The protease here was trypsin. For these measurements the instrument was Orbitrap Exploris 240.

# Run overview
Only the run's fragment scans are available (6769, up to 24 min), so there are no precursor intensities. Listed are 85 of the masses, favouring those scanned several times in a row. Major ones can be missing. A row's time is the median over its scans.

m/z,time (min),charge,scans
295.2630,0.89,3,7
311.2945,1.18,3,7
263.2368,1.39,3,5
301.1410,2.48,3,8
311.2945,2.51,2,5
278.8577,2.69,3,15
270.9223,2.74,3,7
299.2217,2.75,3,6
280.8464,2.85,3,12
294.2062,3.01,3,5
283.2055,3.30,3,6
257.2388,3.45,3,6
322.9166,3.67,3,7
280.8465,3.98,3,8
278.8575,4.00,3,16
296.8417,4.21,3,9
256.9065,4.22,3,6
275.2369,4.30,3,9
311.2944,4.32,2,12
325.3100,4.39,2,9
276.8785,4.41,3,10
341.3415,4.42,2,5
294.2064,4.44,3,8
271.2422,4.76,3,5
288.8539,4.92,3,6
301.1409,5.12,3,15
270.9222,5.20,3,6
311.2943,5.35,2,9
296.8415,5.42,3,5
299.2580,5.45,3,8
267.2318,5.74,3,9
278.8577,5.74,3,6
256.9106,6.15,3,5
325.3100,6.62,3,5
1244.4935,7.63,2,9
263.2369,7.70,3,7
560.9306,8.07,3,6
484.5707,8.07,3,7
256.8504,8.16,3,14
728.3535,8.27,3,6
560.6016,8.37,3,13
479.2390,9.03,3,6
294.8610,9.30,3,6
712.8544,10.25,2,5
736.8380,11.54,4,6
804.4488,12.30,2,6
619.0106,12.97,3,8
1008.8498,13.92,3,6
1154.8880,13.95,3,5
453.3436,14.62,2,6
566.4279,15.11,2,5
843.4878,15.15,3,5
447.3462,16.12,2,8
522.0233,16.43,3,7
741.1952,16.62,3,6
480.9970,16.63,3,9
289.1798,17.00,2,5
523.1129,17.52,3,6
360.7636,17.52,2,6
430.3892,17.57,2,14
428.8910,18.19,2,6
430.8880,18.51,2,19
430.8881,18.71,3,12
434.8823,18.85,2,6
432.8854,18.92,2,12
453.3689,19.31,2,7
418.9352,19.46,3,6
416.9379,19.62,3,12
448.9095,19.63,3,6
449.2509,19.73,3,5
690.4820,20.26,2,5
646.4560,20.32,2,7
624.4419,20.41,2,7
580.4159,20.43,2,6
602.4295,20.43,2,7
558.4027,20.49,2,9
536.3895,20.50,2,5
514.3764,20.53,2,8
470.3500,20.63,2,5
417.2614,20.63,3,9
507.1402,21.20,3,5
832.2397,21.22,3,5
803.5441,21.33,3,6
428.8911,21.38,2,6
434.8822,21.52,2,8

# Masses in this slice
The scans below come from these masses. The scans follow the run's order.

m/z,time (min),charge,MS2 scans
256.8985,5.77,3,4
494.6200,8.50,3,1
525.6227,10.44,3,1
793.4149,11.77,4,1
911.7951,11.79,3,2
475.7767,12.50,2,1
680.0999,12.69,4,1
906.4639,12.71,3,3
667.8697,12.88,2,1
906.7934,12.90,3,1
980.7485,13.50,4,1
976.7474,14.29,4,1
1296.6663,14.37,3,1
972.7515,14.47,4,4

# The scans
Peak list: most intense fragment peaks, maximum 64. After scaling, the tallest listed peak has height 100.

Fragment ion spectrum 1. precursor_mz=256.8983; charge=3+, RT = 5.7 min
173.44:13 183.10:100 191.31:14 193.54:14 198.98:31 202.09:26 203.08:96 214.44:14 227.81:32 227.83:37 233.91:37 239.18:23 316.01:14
Annotated peaks: no assignments
ID: no peptide assigned

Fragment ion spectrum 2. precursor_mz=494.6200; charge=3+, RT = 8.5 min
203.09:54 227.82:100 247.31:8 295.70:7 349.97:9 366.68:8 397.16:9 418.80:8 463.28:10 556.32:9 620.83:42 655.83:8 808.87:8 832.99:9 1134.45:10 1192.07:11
Annotated peaks: y11^2 = 620.83, y8^2 = 463.28, y10^2 = 556.32
ID: LKEGEPVDVAIRR
Probability: 0.90
Alternative assignments: none

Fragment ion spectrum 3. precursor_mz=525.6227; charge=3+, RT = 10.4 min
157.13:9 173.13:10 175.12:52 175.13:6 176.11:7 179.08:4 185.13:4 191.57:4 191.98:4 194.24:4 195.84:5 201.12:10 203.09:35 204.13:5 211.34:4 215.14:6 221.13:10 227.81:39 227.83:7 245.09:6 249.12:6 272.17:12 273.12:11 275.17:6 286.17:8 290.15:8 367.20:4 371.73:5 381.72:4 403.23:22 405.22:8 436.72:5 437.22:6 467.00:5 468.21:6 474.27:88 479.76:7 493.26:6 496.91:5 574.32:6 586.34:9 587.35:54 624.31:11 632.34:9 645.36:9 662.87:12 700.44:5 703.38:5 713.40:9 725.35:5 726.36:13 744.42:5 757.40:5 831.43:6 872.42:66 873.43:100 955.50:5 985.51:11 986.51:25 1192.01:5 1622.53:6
Annotated peaks: y7 = 645.36, b6 = 632.34, b8 = 831.43, y3 = 275.17, y6 = 574.32, y2 = 204.13, y8 = 744.42, b7 = 703.38
ID: KSTPFAAQVAAEVAGK
Probability: 0.90
Alternative assignments: none

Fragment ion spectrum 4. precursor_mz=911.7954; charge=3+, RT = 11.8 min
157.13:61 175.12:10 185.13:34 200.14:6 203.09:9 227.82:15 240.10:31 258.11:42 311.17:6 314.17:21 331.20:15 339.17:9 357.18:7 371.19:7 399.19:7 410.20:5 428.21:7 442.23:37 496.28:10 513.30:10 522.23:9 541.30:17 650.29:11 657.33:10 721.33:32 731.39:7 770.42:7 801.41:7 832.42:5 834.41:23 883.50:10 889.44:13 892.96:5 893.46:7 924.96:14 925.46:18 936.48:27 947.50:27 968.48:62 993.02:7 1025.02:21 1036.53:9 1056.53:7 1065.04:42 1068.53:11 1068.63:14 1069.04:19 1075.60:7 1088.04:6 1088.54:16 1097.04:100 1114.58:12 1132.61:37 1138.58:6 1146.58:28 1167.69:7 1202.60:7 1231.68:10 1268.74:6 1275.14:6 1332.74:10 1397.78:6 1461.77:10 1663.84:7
Annotated peaks: y21^2 = 1097.04, y18^2 = 968.48, a2 = 157.13, int. EQ = 258.11, y21-CH4SO^2 = 1065.04, y10 = 1132.61, b4 = 442.23, b2 = 185.13, y6 = 721.33, int. EQ-H2O = 240.10, y22^2 = 1146.58, y8 = 947.50, y18-CH4SO^2 = 936.48, y7 = 834.41, b3 = 314.17, y19^2 = 1025.02, y20^2 isotope = 1069.04, y17^2 isotope = 925.46, b5 = 541.30, y21-NH3^2 = 1088.54, y17^2 = 924.96, y16^2 = 889.44, y22-CH4SO^2 = 1114.58, y5 = 650.29, y20^2 = 1068.53, y12 = 1332.74, y11 = 1231.68, y8-CH4SO = 883.50, y6-CH4SO = 657.33, y1 = 175.12, y13 = 1461.77, a5 = 513.30, int. EQV-H2O = 339.17, y4 = 522.23, y20-CH4SO^2 = 1036.53, y11-CH4SO = 1167.69, y13^2 = 731.39, int. IEQ = 371.19, y7-CH4SO = 770.42, int. EQV = 357.18, y19-CH4SO^2 = 993.02, y17-CH4SO^2 isotope = 893.46, y15 = 1663.84, y9 = 1075.60, y12-CH4SO = 1268.74, y13-CH4SO = 1397.78, y24^2 = 1275.14, y21-H2O^2 = 1088.04, y17-CH4SO^2 = 892.96, y15^2 = 832.42
ID: AIEQVGSISANSDETVGKLIAQAM[+15.9949]ER
Probability: 0.99
Alternative assignments: none

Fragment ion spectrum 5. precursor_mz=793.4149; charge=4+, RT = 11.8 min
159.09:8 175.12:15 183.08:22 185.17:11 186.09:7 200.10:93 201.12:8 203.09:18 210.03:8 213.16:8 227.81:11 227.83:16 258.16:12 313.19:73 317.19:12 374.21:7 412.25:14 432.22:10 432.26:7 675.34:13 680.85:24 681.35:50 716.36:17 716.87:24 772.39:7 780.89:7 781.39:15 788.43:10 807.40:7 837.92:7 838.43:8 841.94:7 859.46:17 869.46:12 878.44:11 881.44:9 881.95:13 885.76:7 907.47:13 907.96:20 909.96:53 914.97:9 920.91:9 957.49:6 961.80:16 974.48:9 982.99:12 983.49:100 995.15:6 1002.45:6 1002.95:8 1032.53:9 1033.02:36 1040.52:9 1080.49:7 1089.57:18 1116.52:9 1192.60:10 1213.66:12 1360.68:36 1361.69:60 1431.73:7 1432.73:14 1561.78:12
Annotated peaks: b26-NH3^2 = 1361.69, y8 = 859.46, y1 = 175.12, y6 = 675.34, y7 = 788.43, b10 = 1040.52, b17^2 = 914.97, y4 = 432.26
ID: GPGMERADLLKVN[+0.9840]GEIFIGQGQALNEVASR
Probability: 0.55
Alternative assignments: something unlisted (0.45)

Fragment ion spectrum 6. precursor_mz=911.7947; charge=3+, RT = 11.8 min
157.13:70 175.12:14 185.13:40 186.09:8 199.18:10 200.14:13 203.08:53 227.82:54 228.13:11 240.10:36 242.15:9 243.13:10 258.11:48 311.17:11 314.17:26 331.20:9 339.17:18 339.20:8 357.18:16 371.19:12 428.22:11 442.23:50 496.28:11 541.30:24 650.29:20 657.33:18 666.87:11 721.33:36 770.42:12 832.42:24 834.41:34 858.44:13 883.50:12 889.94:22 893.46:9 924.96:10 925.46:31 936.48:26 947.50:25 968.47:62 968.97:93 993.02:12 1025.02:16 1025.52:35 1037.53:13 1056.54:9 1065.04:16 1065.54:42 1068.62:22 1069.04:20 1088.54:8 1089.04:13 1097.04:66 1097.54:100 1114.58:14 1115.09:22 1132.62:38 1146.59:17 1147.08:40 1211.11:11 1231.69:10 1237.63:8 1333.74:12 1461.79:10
The same precursor as scan 4 and at about the same time. The peaks in common include that scan's y11, y13, y15^2, y17^2, y18^2, y19^2, y21^2 and y22^2.
Annotated peaks: y21^2 isotope = 1097.54, y18^2 isotope = 968.97, a2 = 157.13, y21^2 = 1097.04, y18^2 = 968.47, b4 = 442.23, y22^2 isotope = 1147.08, b2 = 185.13, y10 = 1132.62, y6 = 721.33, y19^2 isotope = 1025.52, y7 = 834.41, b3 = 314.17, y18-CH4SO^2 = 936.48, y8 = 947.50, b5 = 541.30, y15^2 = 832.42, y10-CH4SO = 1068.62, y5 = 650.29, y6-CH4SO = 657.33, int. EQV-H2O = 339.17, y22^2 = 1146.59, y19^2 = 1025.02, y21-CH4SO^2 = 1065.04, int. EQV = 357.18, y10-H2O = 1114.58, y1 = 175.12, y21-NH3^2 isotope = 1089.04, int. IEQ = 371.19, y19-CH4SO^2 = 993.02, y7-CH4SO = 770.42, y8-CH4SO = 883.50, y12^2 = 666.87, y13 = 1461.79, y11 = 1231.69, y17^2 = 924.96, y21-NH3^2 = 1088.54
ID: AIEQVGSISANSDETVGKLIAQAM[+15.9949]ER
Probability: 0.99
Alternative assignments: none

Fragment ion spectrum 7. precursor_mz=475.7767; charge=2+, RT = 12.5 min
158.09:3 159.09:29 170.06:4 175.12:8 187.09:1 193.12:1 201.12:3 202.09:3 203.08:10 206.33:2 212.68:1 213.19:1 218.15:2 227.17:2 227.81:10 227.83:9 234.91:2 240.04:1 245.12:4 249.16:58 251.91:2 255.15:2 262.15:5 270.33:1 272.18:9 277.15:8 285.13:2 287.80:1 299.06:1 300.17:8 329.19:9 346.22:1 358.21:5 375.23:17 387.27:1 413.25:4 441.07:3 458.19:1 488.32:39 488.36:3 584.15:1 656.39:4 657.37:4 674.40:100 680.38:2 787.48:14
Annotated peaks: y5 = 674.40, a2 = 249.16, y4 = 488.32, imm. W = 159.09, y3 = 375.23, y6 = 787.48, y5-NH3^2 = 329.19, int. LW-CO = 272.18, int. LW = 300.17, b2 = 277.15, y1 = 175.12, y3-NH3 = 358.21, y2 = 262.15, y2-NH3 = 245.12, y5-H2O = 656.39, int. LWL = 413.25, y5-NH3 = 657.37, y1-NH3 = 158.09, int. LS = 201.12, int. LL = 227.17
ID: YLWLLSR
Probability: 0.95
Alternative assignments: none

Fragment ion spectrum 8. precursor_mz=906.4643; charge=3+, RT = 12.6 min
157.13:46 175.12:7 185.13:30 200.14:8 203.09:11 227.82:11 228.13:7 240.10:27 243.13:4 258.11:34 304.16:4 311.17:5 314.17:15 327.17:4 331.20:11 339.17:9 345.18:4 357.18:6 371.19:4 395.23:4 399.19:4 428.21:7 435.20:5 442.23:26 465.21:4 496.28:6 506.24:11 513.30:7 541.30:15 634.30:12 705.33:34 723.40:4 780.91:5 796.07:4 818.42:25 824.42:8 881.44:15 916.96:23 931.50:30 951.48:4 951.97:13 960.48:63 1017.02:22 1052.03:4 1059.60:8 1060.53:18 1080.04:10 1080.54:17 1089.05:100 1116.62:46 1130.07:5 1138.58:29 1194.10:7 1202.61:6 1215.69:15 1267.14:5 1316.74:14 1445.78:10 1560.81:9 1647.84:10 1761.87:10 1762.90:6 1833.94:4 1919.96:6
Relative to scan 6, this peptide measures about 15.99 Da lighter. Recurring here: that scan's b2, b3, b4, b5 and y1. Shifted by that mass: scan 6's y5 to 634.30, y6 to 705.33, y7 to 818.42, y8 to 931.50, y10 to 1116.62.
Annotated peaks: y21^2 = 1089.05, y18^2 = 960.48, y10 = 1116.62, a2 = 157.13, int. EQ = 258.11, y6 = 705.33, b2 = 185.13, y8 = 931.50, y22^2 = 1138.58, int. EQ-H2O = 240.10, b4 = 442.23, y7 = 818.42, y17^2 = 916.96, y19^2 = 1017.02, y20^2 = 1060.53, y21-NH3^2 = 1080.54, y16^2 = 881.44, b5 = 541.30, y11 = 1215.69, b3 = 314.17, y12 = 1316.74, y18-NH3^2 = 951.97, y5 = 634.30, y4 = 506.24, int. AM = 203.09, y21-H2O^2 = 1080.04, y13 = 1445.78, y16 = 1761.87, y15 = 1647.84, int. EQV-H2O = 339.17, y14 = 1560.81, y15^2 = 824.42, y9 = 1059.60, int. QV-CO = 200.14, y1 = 175.12, a5 = 513.30, int. QV = 228.13, y23-NH3^2 = 1194.10, int. EQV = 357.18, y23^2 = 1202.61, y18 = 1919.96, y22-NH3^2 = 1130.07, y24^2 = 1267.14, y3 = 435.20, y14^2 = 780.91, y18-H2O^2 = 951.48, int. IEQ = 371.19, y2 = 304.16, int. GSIS = 345.18, int. IE = 243.13, y13^2 = 723.40
ID: AIEQVGSISANSDETVGKLIAQAMER
Probability: 0.99
Alternative assignments: none

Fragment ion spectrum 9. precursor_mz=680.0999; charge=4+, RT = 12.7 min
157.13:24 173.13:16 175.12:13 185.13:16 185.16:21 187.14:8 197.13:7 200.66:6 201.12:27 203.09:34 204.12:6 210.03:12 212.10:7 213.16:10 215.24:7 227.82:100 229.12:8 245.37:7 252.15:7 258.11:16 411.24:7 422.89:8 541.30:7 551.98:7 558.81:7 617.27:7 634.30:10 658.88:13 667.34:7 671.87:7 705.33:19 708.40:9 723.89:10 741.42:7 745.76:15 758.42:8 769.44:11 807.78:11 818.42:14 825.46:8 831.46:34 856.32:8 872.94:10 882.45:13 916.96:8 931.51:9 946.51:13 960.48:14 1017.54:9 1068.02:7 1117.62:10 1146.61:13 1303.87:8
The same neutral mass as scan 8, at another charge and at about the same time. The peaks in common include scan 8's b5, y1, y5, y6, y7, y8, y17^2 and y18^2.
Annotated peaks: a2 = 157.13, y6 = 705.33, b2 = 185.13, y7 = 818.42, y18^2 = 960.48, y12^2 = 658.88, y1 = 175.12, y5 = 634.30, y16-NH3^2 = 872.94, y8 = 931.51, y17^2 = 916.96, y10^2 = 558.81, b5 = 541.30, b7-H2O = 667.34, y5-NH3 = 617.27
ID: AIEQVGSISANSDETVGKLIAQAMER
Probability: 0.90
Alternative assignments: none

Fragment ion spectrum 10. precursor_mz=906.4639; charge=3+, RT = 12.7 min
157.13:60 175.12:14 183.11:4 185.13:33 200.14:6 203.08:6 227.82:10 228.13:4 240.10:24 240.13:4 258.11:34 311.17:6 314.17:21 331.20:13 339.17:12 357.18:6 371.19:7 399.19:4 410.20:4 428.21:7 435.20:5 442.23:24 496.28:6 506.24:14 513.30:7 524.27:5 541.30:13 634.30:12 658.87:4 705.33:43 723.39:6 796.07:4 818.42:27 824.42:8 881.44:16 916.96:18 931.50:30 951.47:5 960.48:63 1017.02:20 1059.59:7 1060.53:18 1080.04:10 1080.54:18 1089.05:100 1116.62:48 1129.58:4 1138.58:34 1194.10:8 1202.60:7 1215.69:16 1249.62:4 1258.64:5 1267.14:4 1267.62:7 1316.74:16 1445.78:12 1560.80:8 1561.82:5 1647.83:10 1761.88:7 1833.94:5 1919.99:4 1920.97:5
The same neutral mass as scan 9, in a different charge state and at about the same time. The peaks in common include that scan's y1, y5, y6, y7, y8, y12^2, y17^2 and y18^2.
Annotated peaks: y21^2 = 1089.05, y18^2 = 960.48, a2 = 157.13, y10 = 1116.62, y6 = 705.33, y22^2 = 1138.58, int. EQ = 258.11, b2 = 185.13, y8 = 931.50, y7 = 818.42, b4 = 442.23, int. EQ-H2O = 240.10, b3 = 314.17, y19^2 = 1017.02, y17^2 = 916.96, y21-NH3^2 = 1080.54, y20^2 = 1060.53, y16^2 = 881.44, y12 = 1316.74, y11 = 1215.69, y1 = 175.12, y4 = 506.24, b5 = 541.30, y13 = 1445.78, int. EQV-H2O = 339.17, y5 = 634.30, y21-H2O^2 = 1080.04, y15 = 1647.83, y23-NH3^2 = 1194.10, y15^2 = 824.42, y14 = 1560.80, y9 = 1059.59, int. IEQ = 371.19, y16 = 1761.88, y23^2 = 1202.60, a5 = 513.30, int. QV-CO = 200.14, int. EQV = 357.18, int. AM = 203.08, y13^2 = 723.39, y3 = 435.20, y18-H2O^2 = 951.47, b5-NH3 = 524.27, int. QV = 228.13, y24^2 = 1267.14, y12^2 = 658.87, y22-H2O^2 = 1129.58
ID: AIEQVGSISANSDETVGKLIAQAMER
Probability: 0.99
Alternative assignments: none

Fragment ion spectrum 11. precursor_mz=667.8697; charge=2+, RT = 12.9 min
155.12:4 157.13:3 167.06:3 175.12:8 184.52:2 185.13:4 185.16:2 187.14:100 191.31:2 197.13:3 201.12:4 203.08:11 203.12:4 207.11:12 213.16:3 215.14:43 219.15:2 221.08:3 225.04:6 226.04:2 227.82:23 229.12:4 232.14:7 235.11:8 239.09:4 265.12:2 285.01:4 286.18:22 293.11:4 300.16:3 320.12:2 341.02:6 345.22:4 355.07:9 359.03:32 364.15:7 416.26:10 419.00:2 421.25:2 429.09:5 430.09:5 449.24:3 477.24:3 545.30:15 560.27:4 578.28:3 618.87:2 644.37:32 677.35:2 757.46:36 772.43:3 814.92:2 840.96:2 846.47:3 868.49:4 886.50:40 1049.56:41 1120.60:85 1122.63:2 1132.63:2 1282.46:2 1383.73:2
Annotated peaks: a2 = 187.14, y10 = 1120.60, b2 = 215.14, y9 = 1049.56, y8 = 886.50, y7 = 757.46, y6 = 644.37, b3 = 286.18, y5 = 545.30, int. AY-CO = 207.11, y4 = 416.26, int. AY = 235.11, y1 = 175.12, int. AYE = 364.15, y2 = 232.14, int. YE = 293.11, y3 = 345.22, y8-H2O = 868.49, int. VE = 229.12, int. VE-CO = 201.12, b5-H2O = 560.27, int. IA = 185.13, int. IA-CO = 157.13, int. IAYE = 477.24, b4 = 449.24, int. IV = 213.16, b2-H2O = 197.13, b7-H2O = 772.43, int. VEA = 300.16, b5 = 578.28, a4 = 421.25, int. YE-CO = 265.12, int. IV-CO = 185.16
ID: TIAYEIVEALGR
Probability: 0.99
Alternative assignments: none

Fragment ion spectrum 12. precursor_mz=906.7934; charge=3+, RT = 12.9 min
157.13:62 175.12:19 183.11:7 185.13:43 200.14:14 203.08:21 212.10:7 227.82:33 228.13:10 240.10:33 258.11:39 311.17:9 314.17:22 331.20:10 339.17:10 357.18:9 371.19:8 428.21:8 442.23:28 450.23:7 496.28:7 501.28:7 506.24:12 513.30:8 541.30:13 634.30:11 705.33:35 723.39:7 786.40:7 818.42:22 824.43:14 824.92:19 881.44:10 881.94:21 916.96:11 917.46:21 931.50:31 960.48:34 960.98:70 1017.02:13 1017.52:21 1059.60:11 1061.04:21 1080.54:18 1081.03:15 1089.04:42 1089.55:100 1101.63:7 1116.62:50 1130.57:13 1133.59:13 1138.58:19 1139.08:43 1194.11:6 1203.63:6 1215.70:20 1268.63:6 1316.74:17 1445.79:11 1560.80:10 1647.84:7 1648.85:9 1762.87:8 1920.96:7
Against scan 8, the neutral mass is about 0.99 Da heavier. Shared peaks include scan 8's y10, y11, y12, y13, y13^2, y14, y15 and y15^2. Shifted by that mass, divided by the ion's charge: scan 8's y16 to 1762.87, y16^2 to 881.94, y17^2 to 917.46, y18 to 1920.96, y18^2 to 960.98.
Annotated peaks: y21^2 = 1089.55, y18^2 = 960.98, a2 = 157.13, y10 = 1116.62, b2 = 185.13, y22^2 = 1139.08, int. EQ = 258.11, y6 = 705.33, int. EQ-H2O = 240.10, y8 = 931.50, b4 = 442.23, y7 = 818.42, b3 = 314.17, int. AM = 203.08, y19^2 = 1017.52, y17^2 = 917.46, y16^2 = 881.94, y20^2 = 1061.04, y11 = 1215.70, y15^2 isotope = 824.92, y1 = 175.12, y21-H2O^2 = 1080.54, y12 = 1316.74, y21-NH3^2 = 1081.03, int. QV-CO = 200.14, y15^2 = 824.43, b5 = 541.30, y22-NH3^2 = 1130.57, b23-H2O^2 = 1133.59, y4 = 506.24, y5 = 634.30, y13 = 1445.79, y9 = 1059.60, int. EQV-H2O = 339.17, y14 = 1560.80, int. QV = 228.13, y15 isotope = 1648.85, int. EQV = 357.18, a5 = 513.30, y16 = 1762.87, int. IEQ = 371.19, y18 = 1920.96, y13^2 = 723.39, y15 = 1647.84, y23-H2O^2 = 1194.11
ID: AIEQVGSISAN[+0.9840]SDETVGKLIAQAMER
Probability: 0.98
Alternative assignments: none

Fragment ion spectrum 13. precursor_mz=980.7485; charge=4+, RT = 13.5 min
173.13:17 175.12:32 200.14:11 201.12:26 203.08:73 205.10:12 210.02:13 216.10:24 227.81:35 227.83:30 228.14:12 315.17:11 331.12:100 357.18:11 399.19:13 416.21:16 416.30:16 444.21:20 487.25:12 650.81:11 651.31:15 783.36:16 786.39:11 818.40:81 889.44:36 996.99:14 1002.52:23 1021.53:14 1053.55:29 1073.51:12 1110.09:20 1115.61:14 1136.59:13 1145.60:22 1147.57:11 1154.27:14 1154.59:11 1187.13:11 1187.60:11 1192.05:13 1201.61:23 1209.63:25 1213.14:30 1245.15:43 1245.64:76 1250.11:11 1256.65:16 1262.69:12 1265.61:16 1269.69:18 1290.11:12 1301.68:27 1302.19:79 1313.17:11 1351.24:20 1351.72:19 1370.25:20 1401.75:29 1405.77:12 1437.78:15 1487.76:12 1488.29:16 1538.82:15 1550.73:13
Annotated peaks: b3 = 331.12, y24^2 isotope = 1302.19, y23^2 isotope = 1245.64, y23^2 = 1245.15, y7 = 889.44, y1 = 175.12, y19^2 = 1053.55, y26^2 = 1401.75, y24^2 = 1301.68, y22^2 = 1209.63, b2 = 216.10, y11-CH4SO = 1201.61, y21^2 = 1145.60, y20^2 = 1110.09, b4 = 444.21, y25^2 = 1351.24, y24-CH4SO^2 = 1269.69, a4 = 416.21, y11 = 1265.61, y3 = 416.30, y19-CH4SO^2 = 1021.53, y18^2 = 996.99, y21-H2O^2 = 1136.59, int. LNE = 357.18, y3-NH3^2 = 200.14
ID: TNDIAGDGTTTATVLAQAILNEGIKSVTAGM[+15.9949]NPM[+15.9949]DLKR
Probability: 0.90
Alternative assignments: none

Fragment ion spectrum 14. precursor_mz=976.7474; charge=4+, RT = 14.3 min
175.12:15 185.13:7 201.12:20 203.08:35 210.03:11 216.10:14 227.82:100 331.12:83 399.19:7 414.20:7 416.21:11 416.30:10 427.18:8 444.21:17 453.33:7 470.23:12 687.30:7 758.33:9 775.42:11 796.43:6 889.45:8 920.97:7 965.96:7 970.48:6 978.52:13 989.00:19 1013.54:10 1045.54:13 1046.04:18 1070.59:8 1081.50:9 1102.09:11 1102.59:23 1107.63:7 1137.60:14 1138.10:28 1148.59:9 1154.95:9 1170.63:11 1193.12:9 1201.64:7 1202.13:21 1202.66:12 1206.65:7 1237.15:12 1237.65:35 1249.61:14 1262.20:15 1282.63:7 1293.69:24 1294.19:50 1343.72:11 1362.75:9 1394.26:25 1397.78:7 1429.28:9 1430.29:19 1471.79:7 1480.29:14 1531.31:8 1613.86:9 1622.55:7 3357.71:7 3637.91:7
Compared with scan 13, this peptide measures about 16.00 Da lighter. Recurring here: scan 13's b2, b3, b4, y1, y3 and y7. Moved by the same mass, divided by the ion's charge: that scan's y11 to 1249.61, y18^2 to 989.00, y19^2 to 1045.54, y20^2 to 1102.09, y21^2 to 1137.60.
Annotated peaks: b3 = 331.12, y24^2 isotope = 1294.19, y23^2 isotope = 1237.65, y21^2 isotope = 1138.10, y24^2 = 1293.69, y20^2 isotope = 1102.59, y18^2 = 989.00, y19^2 isotope = 1046.04, b4 = 444.21, y1 = 175.12, y11 = 1249.61, y21^2 = 1137.60, b2 = 216.10, y19^2 = 1045.54, y23^2 = 1237.15, y6 = 775.42, y20^2 = 1102.09, a4 = 416.21, y3 = 416.30, y19-CH4SO^2 = 1013.54, y27^2 = 1429.28, y22-NH3^2 = 1193.12, y7 = 889.45, b4-NH3 = 427.18, y22^2 = 1201.64, b7 = 687.30, int. NDIA = 414.20
ID: TNDIAGDGTTTATVLAQAILNEGIKSVTAGMNPM[+15.9949]DLKR
Probability: 0.90
Alternative assignments: none

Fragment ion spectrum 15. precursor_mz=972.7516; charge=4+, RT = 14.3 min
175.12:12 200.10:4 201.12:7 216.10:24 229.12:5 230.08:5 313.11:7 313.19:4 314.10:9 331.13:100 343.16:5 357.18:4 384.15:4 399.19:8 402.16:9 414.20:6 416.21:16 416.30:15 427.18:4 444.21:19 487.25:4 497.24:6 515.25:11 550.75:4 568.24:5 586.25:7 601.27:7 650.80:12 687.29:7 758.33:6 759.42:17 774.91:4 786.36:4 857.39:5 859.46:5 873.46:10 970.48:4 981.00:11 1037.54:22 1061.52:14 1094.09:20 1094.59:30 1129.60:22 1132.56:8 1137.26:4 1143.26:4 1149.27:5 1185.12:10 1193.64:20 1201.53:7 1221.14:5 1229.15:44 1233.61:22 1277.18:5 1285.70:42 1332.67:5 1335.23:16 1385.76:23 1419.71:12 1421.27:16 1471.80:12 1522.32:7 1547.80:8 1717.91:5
Compared with scan 14, the neutral mass is about 15.98 Da lighter. Recurring here: that scan's b2, b3, b4, b7, y1 and y3. Shifted by that mass, divided by the ion's charge: scan 14's y6 to 759.42, y7 to 873.46, y11 to 1233.61, y18^2 to 981.00, y19^2 to 1037.54.
Annotated peaks: b3 = 331.13, y23^2 = 1229.15, y24^2 = 1285.70, y20^2 isotope = 1094.59, b2 = 216.10, y26^2 = 1385.76, y11 = 1233.61, y21^2 = 1129.60, y19^2 = 1037.54, y22^2 = 1193.64, y20^2 = 1094.09, b4 = 444.21, y6 = 759.42, y27^2 = 1421.27, a4 = 416.21, y25^2 = 1335.23, y3 = 416.30, y9 = 1061.52, y1 = 175.12, y13 = 1419.71, y28^2 = 1471.80, y18^2 = 981.00, b5 = 515.25, y7 = 873.46, y22-NH3^2 = 1185.12, b3-NH3 = 314.10, y10 = 1132.56, y14 = 1547.80, b13-H2O = 1201.53, int. TV = 201.12, b7 = 687.29, b3-H2O = 313.11, y29^2 = 1522.32, int. NDIA = 414.20, b5-H2O = 497.24, y16^2 = 859.46, y12 = 1332.67, int. DI = 229.12, int. NDI = 343.16, y24-NH3^2 = 1277.18, int. ND = 230.08, y16 = 1717.91, int. LNE = 357.18, a5 = 487.25, int. LAQ = 313.19, int. AQ = 200.10, b4-NH3 = 427.18
ID: TNDIAGDGTTTATVLAQAILNEGIKSVTAGMNPMDLKR
Probability: 0.99
Alternative assignments: none

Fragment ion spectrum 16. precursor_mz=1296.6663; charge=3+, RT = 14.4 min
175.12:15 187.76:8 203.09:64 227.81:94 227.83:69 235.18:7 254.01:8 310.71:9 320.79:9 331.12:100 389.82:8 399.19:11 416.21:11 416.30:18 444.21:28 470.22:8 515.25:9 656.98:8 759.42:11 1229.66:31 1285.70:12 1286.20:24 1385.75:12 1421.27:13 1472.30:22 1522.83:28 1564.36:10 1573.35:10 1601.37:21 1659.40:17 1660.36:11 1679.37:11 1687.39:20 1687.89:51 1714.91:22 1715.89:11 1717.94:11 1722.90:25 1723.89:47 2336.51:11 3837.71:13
Same neutral mass as scan 15, in a different charge state and at about the same time. The peaks in common include that scan's b4, b5, y1, y3, y6, y24^2, y26^2 and y27^2.
Annotated peaks: b3 = 331.12, y33^2 isotope = 1687.89, b4 = 444.21, y34^2 = 1722.90, y24^2 isotope = 1286.20, y31^2 = 1601.37, y33^2 = 1687.39, y3 = 416.30, y1 = 175.12, y27^2 = 1421.27, y24^2 = 1285.70, y26^2 = 1385.75, y6 = 759.42, b34^2 = 1679.37, a4 = 416.21, b5 = 515.25
ID: TNDIAGDGTTTATVLAQAILNEGIKSVTAGMNPMDLKR
Probability: 0.90
Alternative assignments: none

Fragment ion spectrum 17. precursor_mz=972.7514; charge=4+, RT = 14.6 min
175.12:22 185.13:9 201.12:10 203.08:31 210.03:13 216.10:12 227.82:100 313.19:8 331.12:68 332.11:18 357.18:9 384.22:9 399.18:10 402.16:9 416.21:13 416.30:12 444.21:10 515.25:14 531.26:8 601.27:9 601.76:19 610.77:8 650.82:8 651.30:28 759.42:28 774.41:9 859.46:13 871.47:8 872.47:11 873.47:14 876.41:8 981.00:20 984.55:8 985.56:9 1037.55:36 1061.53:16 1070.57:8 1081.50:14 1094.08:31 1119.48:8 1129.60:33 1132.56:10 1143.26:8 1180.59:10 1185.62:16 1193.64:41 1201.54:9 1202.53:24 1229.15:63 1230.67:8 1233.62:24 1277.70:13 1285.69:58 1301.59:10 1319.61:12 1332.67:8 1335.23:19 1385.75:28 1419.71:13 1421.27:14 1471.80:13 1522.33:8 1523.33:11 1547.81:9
The same neutral mass as scan 16, in a different charge state and at about the same time. Shared peaks include that scan's b4, b5, y1, y3, y6, y24^2, y26^2 and y27^2.
Annotated peaks: b3 = 331.12, y23^2 = 1229.15, y24^2 = 1285.69, y22^2 = 1193.64, y19^2 = 1037.55, y21^2 = 1129.60, y20^2 = 1094.08, y6 = 759.42, y26^2 = 1385.75, y11 = 1233.62, b13-NH3 = 1202.53, y1 = 175.12, y18^2 = 981.00, y25^2 = 1335.23, y9 = 1061.53, y7 = 873.47, b5 = 515.25, y27^2 = 1421.27, a4 = 416.21, y13 = 1419.71, y28^2 = 1471.80, y16^2 = 859.46, b2 = 216.10, y3 = 416.30, b4 = 444.21, y10 = 1132.56, b14-NH3 = 1301.59, int. TV = 201.12, int. LNE = 357.18, y14 = 1547.81, y14^2 = 774.41, int. IA = 185.13, int. LAQA = 384.22, b13-H2O = 1201.54, y9^2 = 531.26, y29^2 = 1522.33, int. LAQ = 313.19, y12 = 1332.67
ID: TNDIAGDGTTTATVLAQAILNEGIKSVTAGMNPMDLKR
Probability: 0.99
Alternative assignments: none

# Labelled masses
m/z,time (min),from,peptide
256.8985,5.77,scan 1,no label
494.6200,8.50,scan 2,LKEGEPVDVAIRR
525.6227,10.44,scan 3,KSTPFAAQVAAEVAGK
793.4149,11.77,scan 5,GPGMERADLLKVN[+0.9840]GEIFIGQGQALNEVASR (uncertain)
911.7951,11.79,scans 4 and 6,AIEQVGSISANSDETVGKLIAQAM[+15.9949]ER
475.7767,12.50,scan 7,YLWLLSR
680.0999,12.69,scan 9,AIEQVGSISANSDETVGKLIAQAMER
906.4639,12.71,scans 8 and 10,AIEQVGSISANSDETVGKLIAQAMER
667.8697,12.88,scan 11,TIAYEIVEALGR
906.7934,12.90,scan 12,AIEQVGSISAN[+0.9840]SDETVGKLIAQAMER
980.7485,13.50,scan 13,TNDIAGDGTTTATVLAQAILNEGIKSVTAGM[+15.9949]NPM[+15.9949]DLKR
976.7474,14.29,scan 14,TNDIAGDGTTTATVLAQAILNEGIKSVTAGMNPM[+15.9949]DLKR
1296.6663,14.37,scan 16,TNDIAGDGTTTATVLAQAILNEGIKSVTAGMNPMDLKR
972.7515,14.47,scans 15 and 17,TNDIAGDGTTTATVLAQAILNEGIKSVTAGMNPMDLKR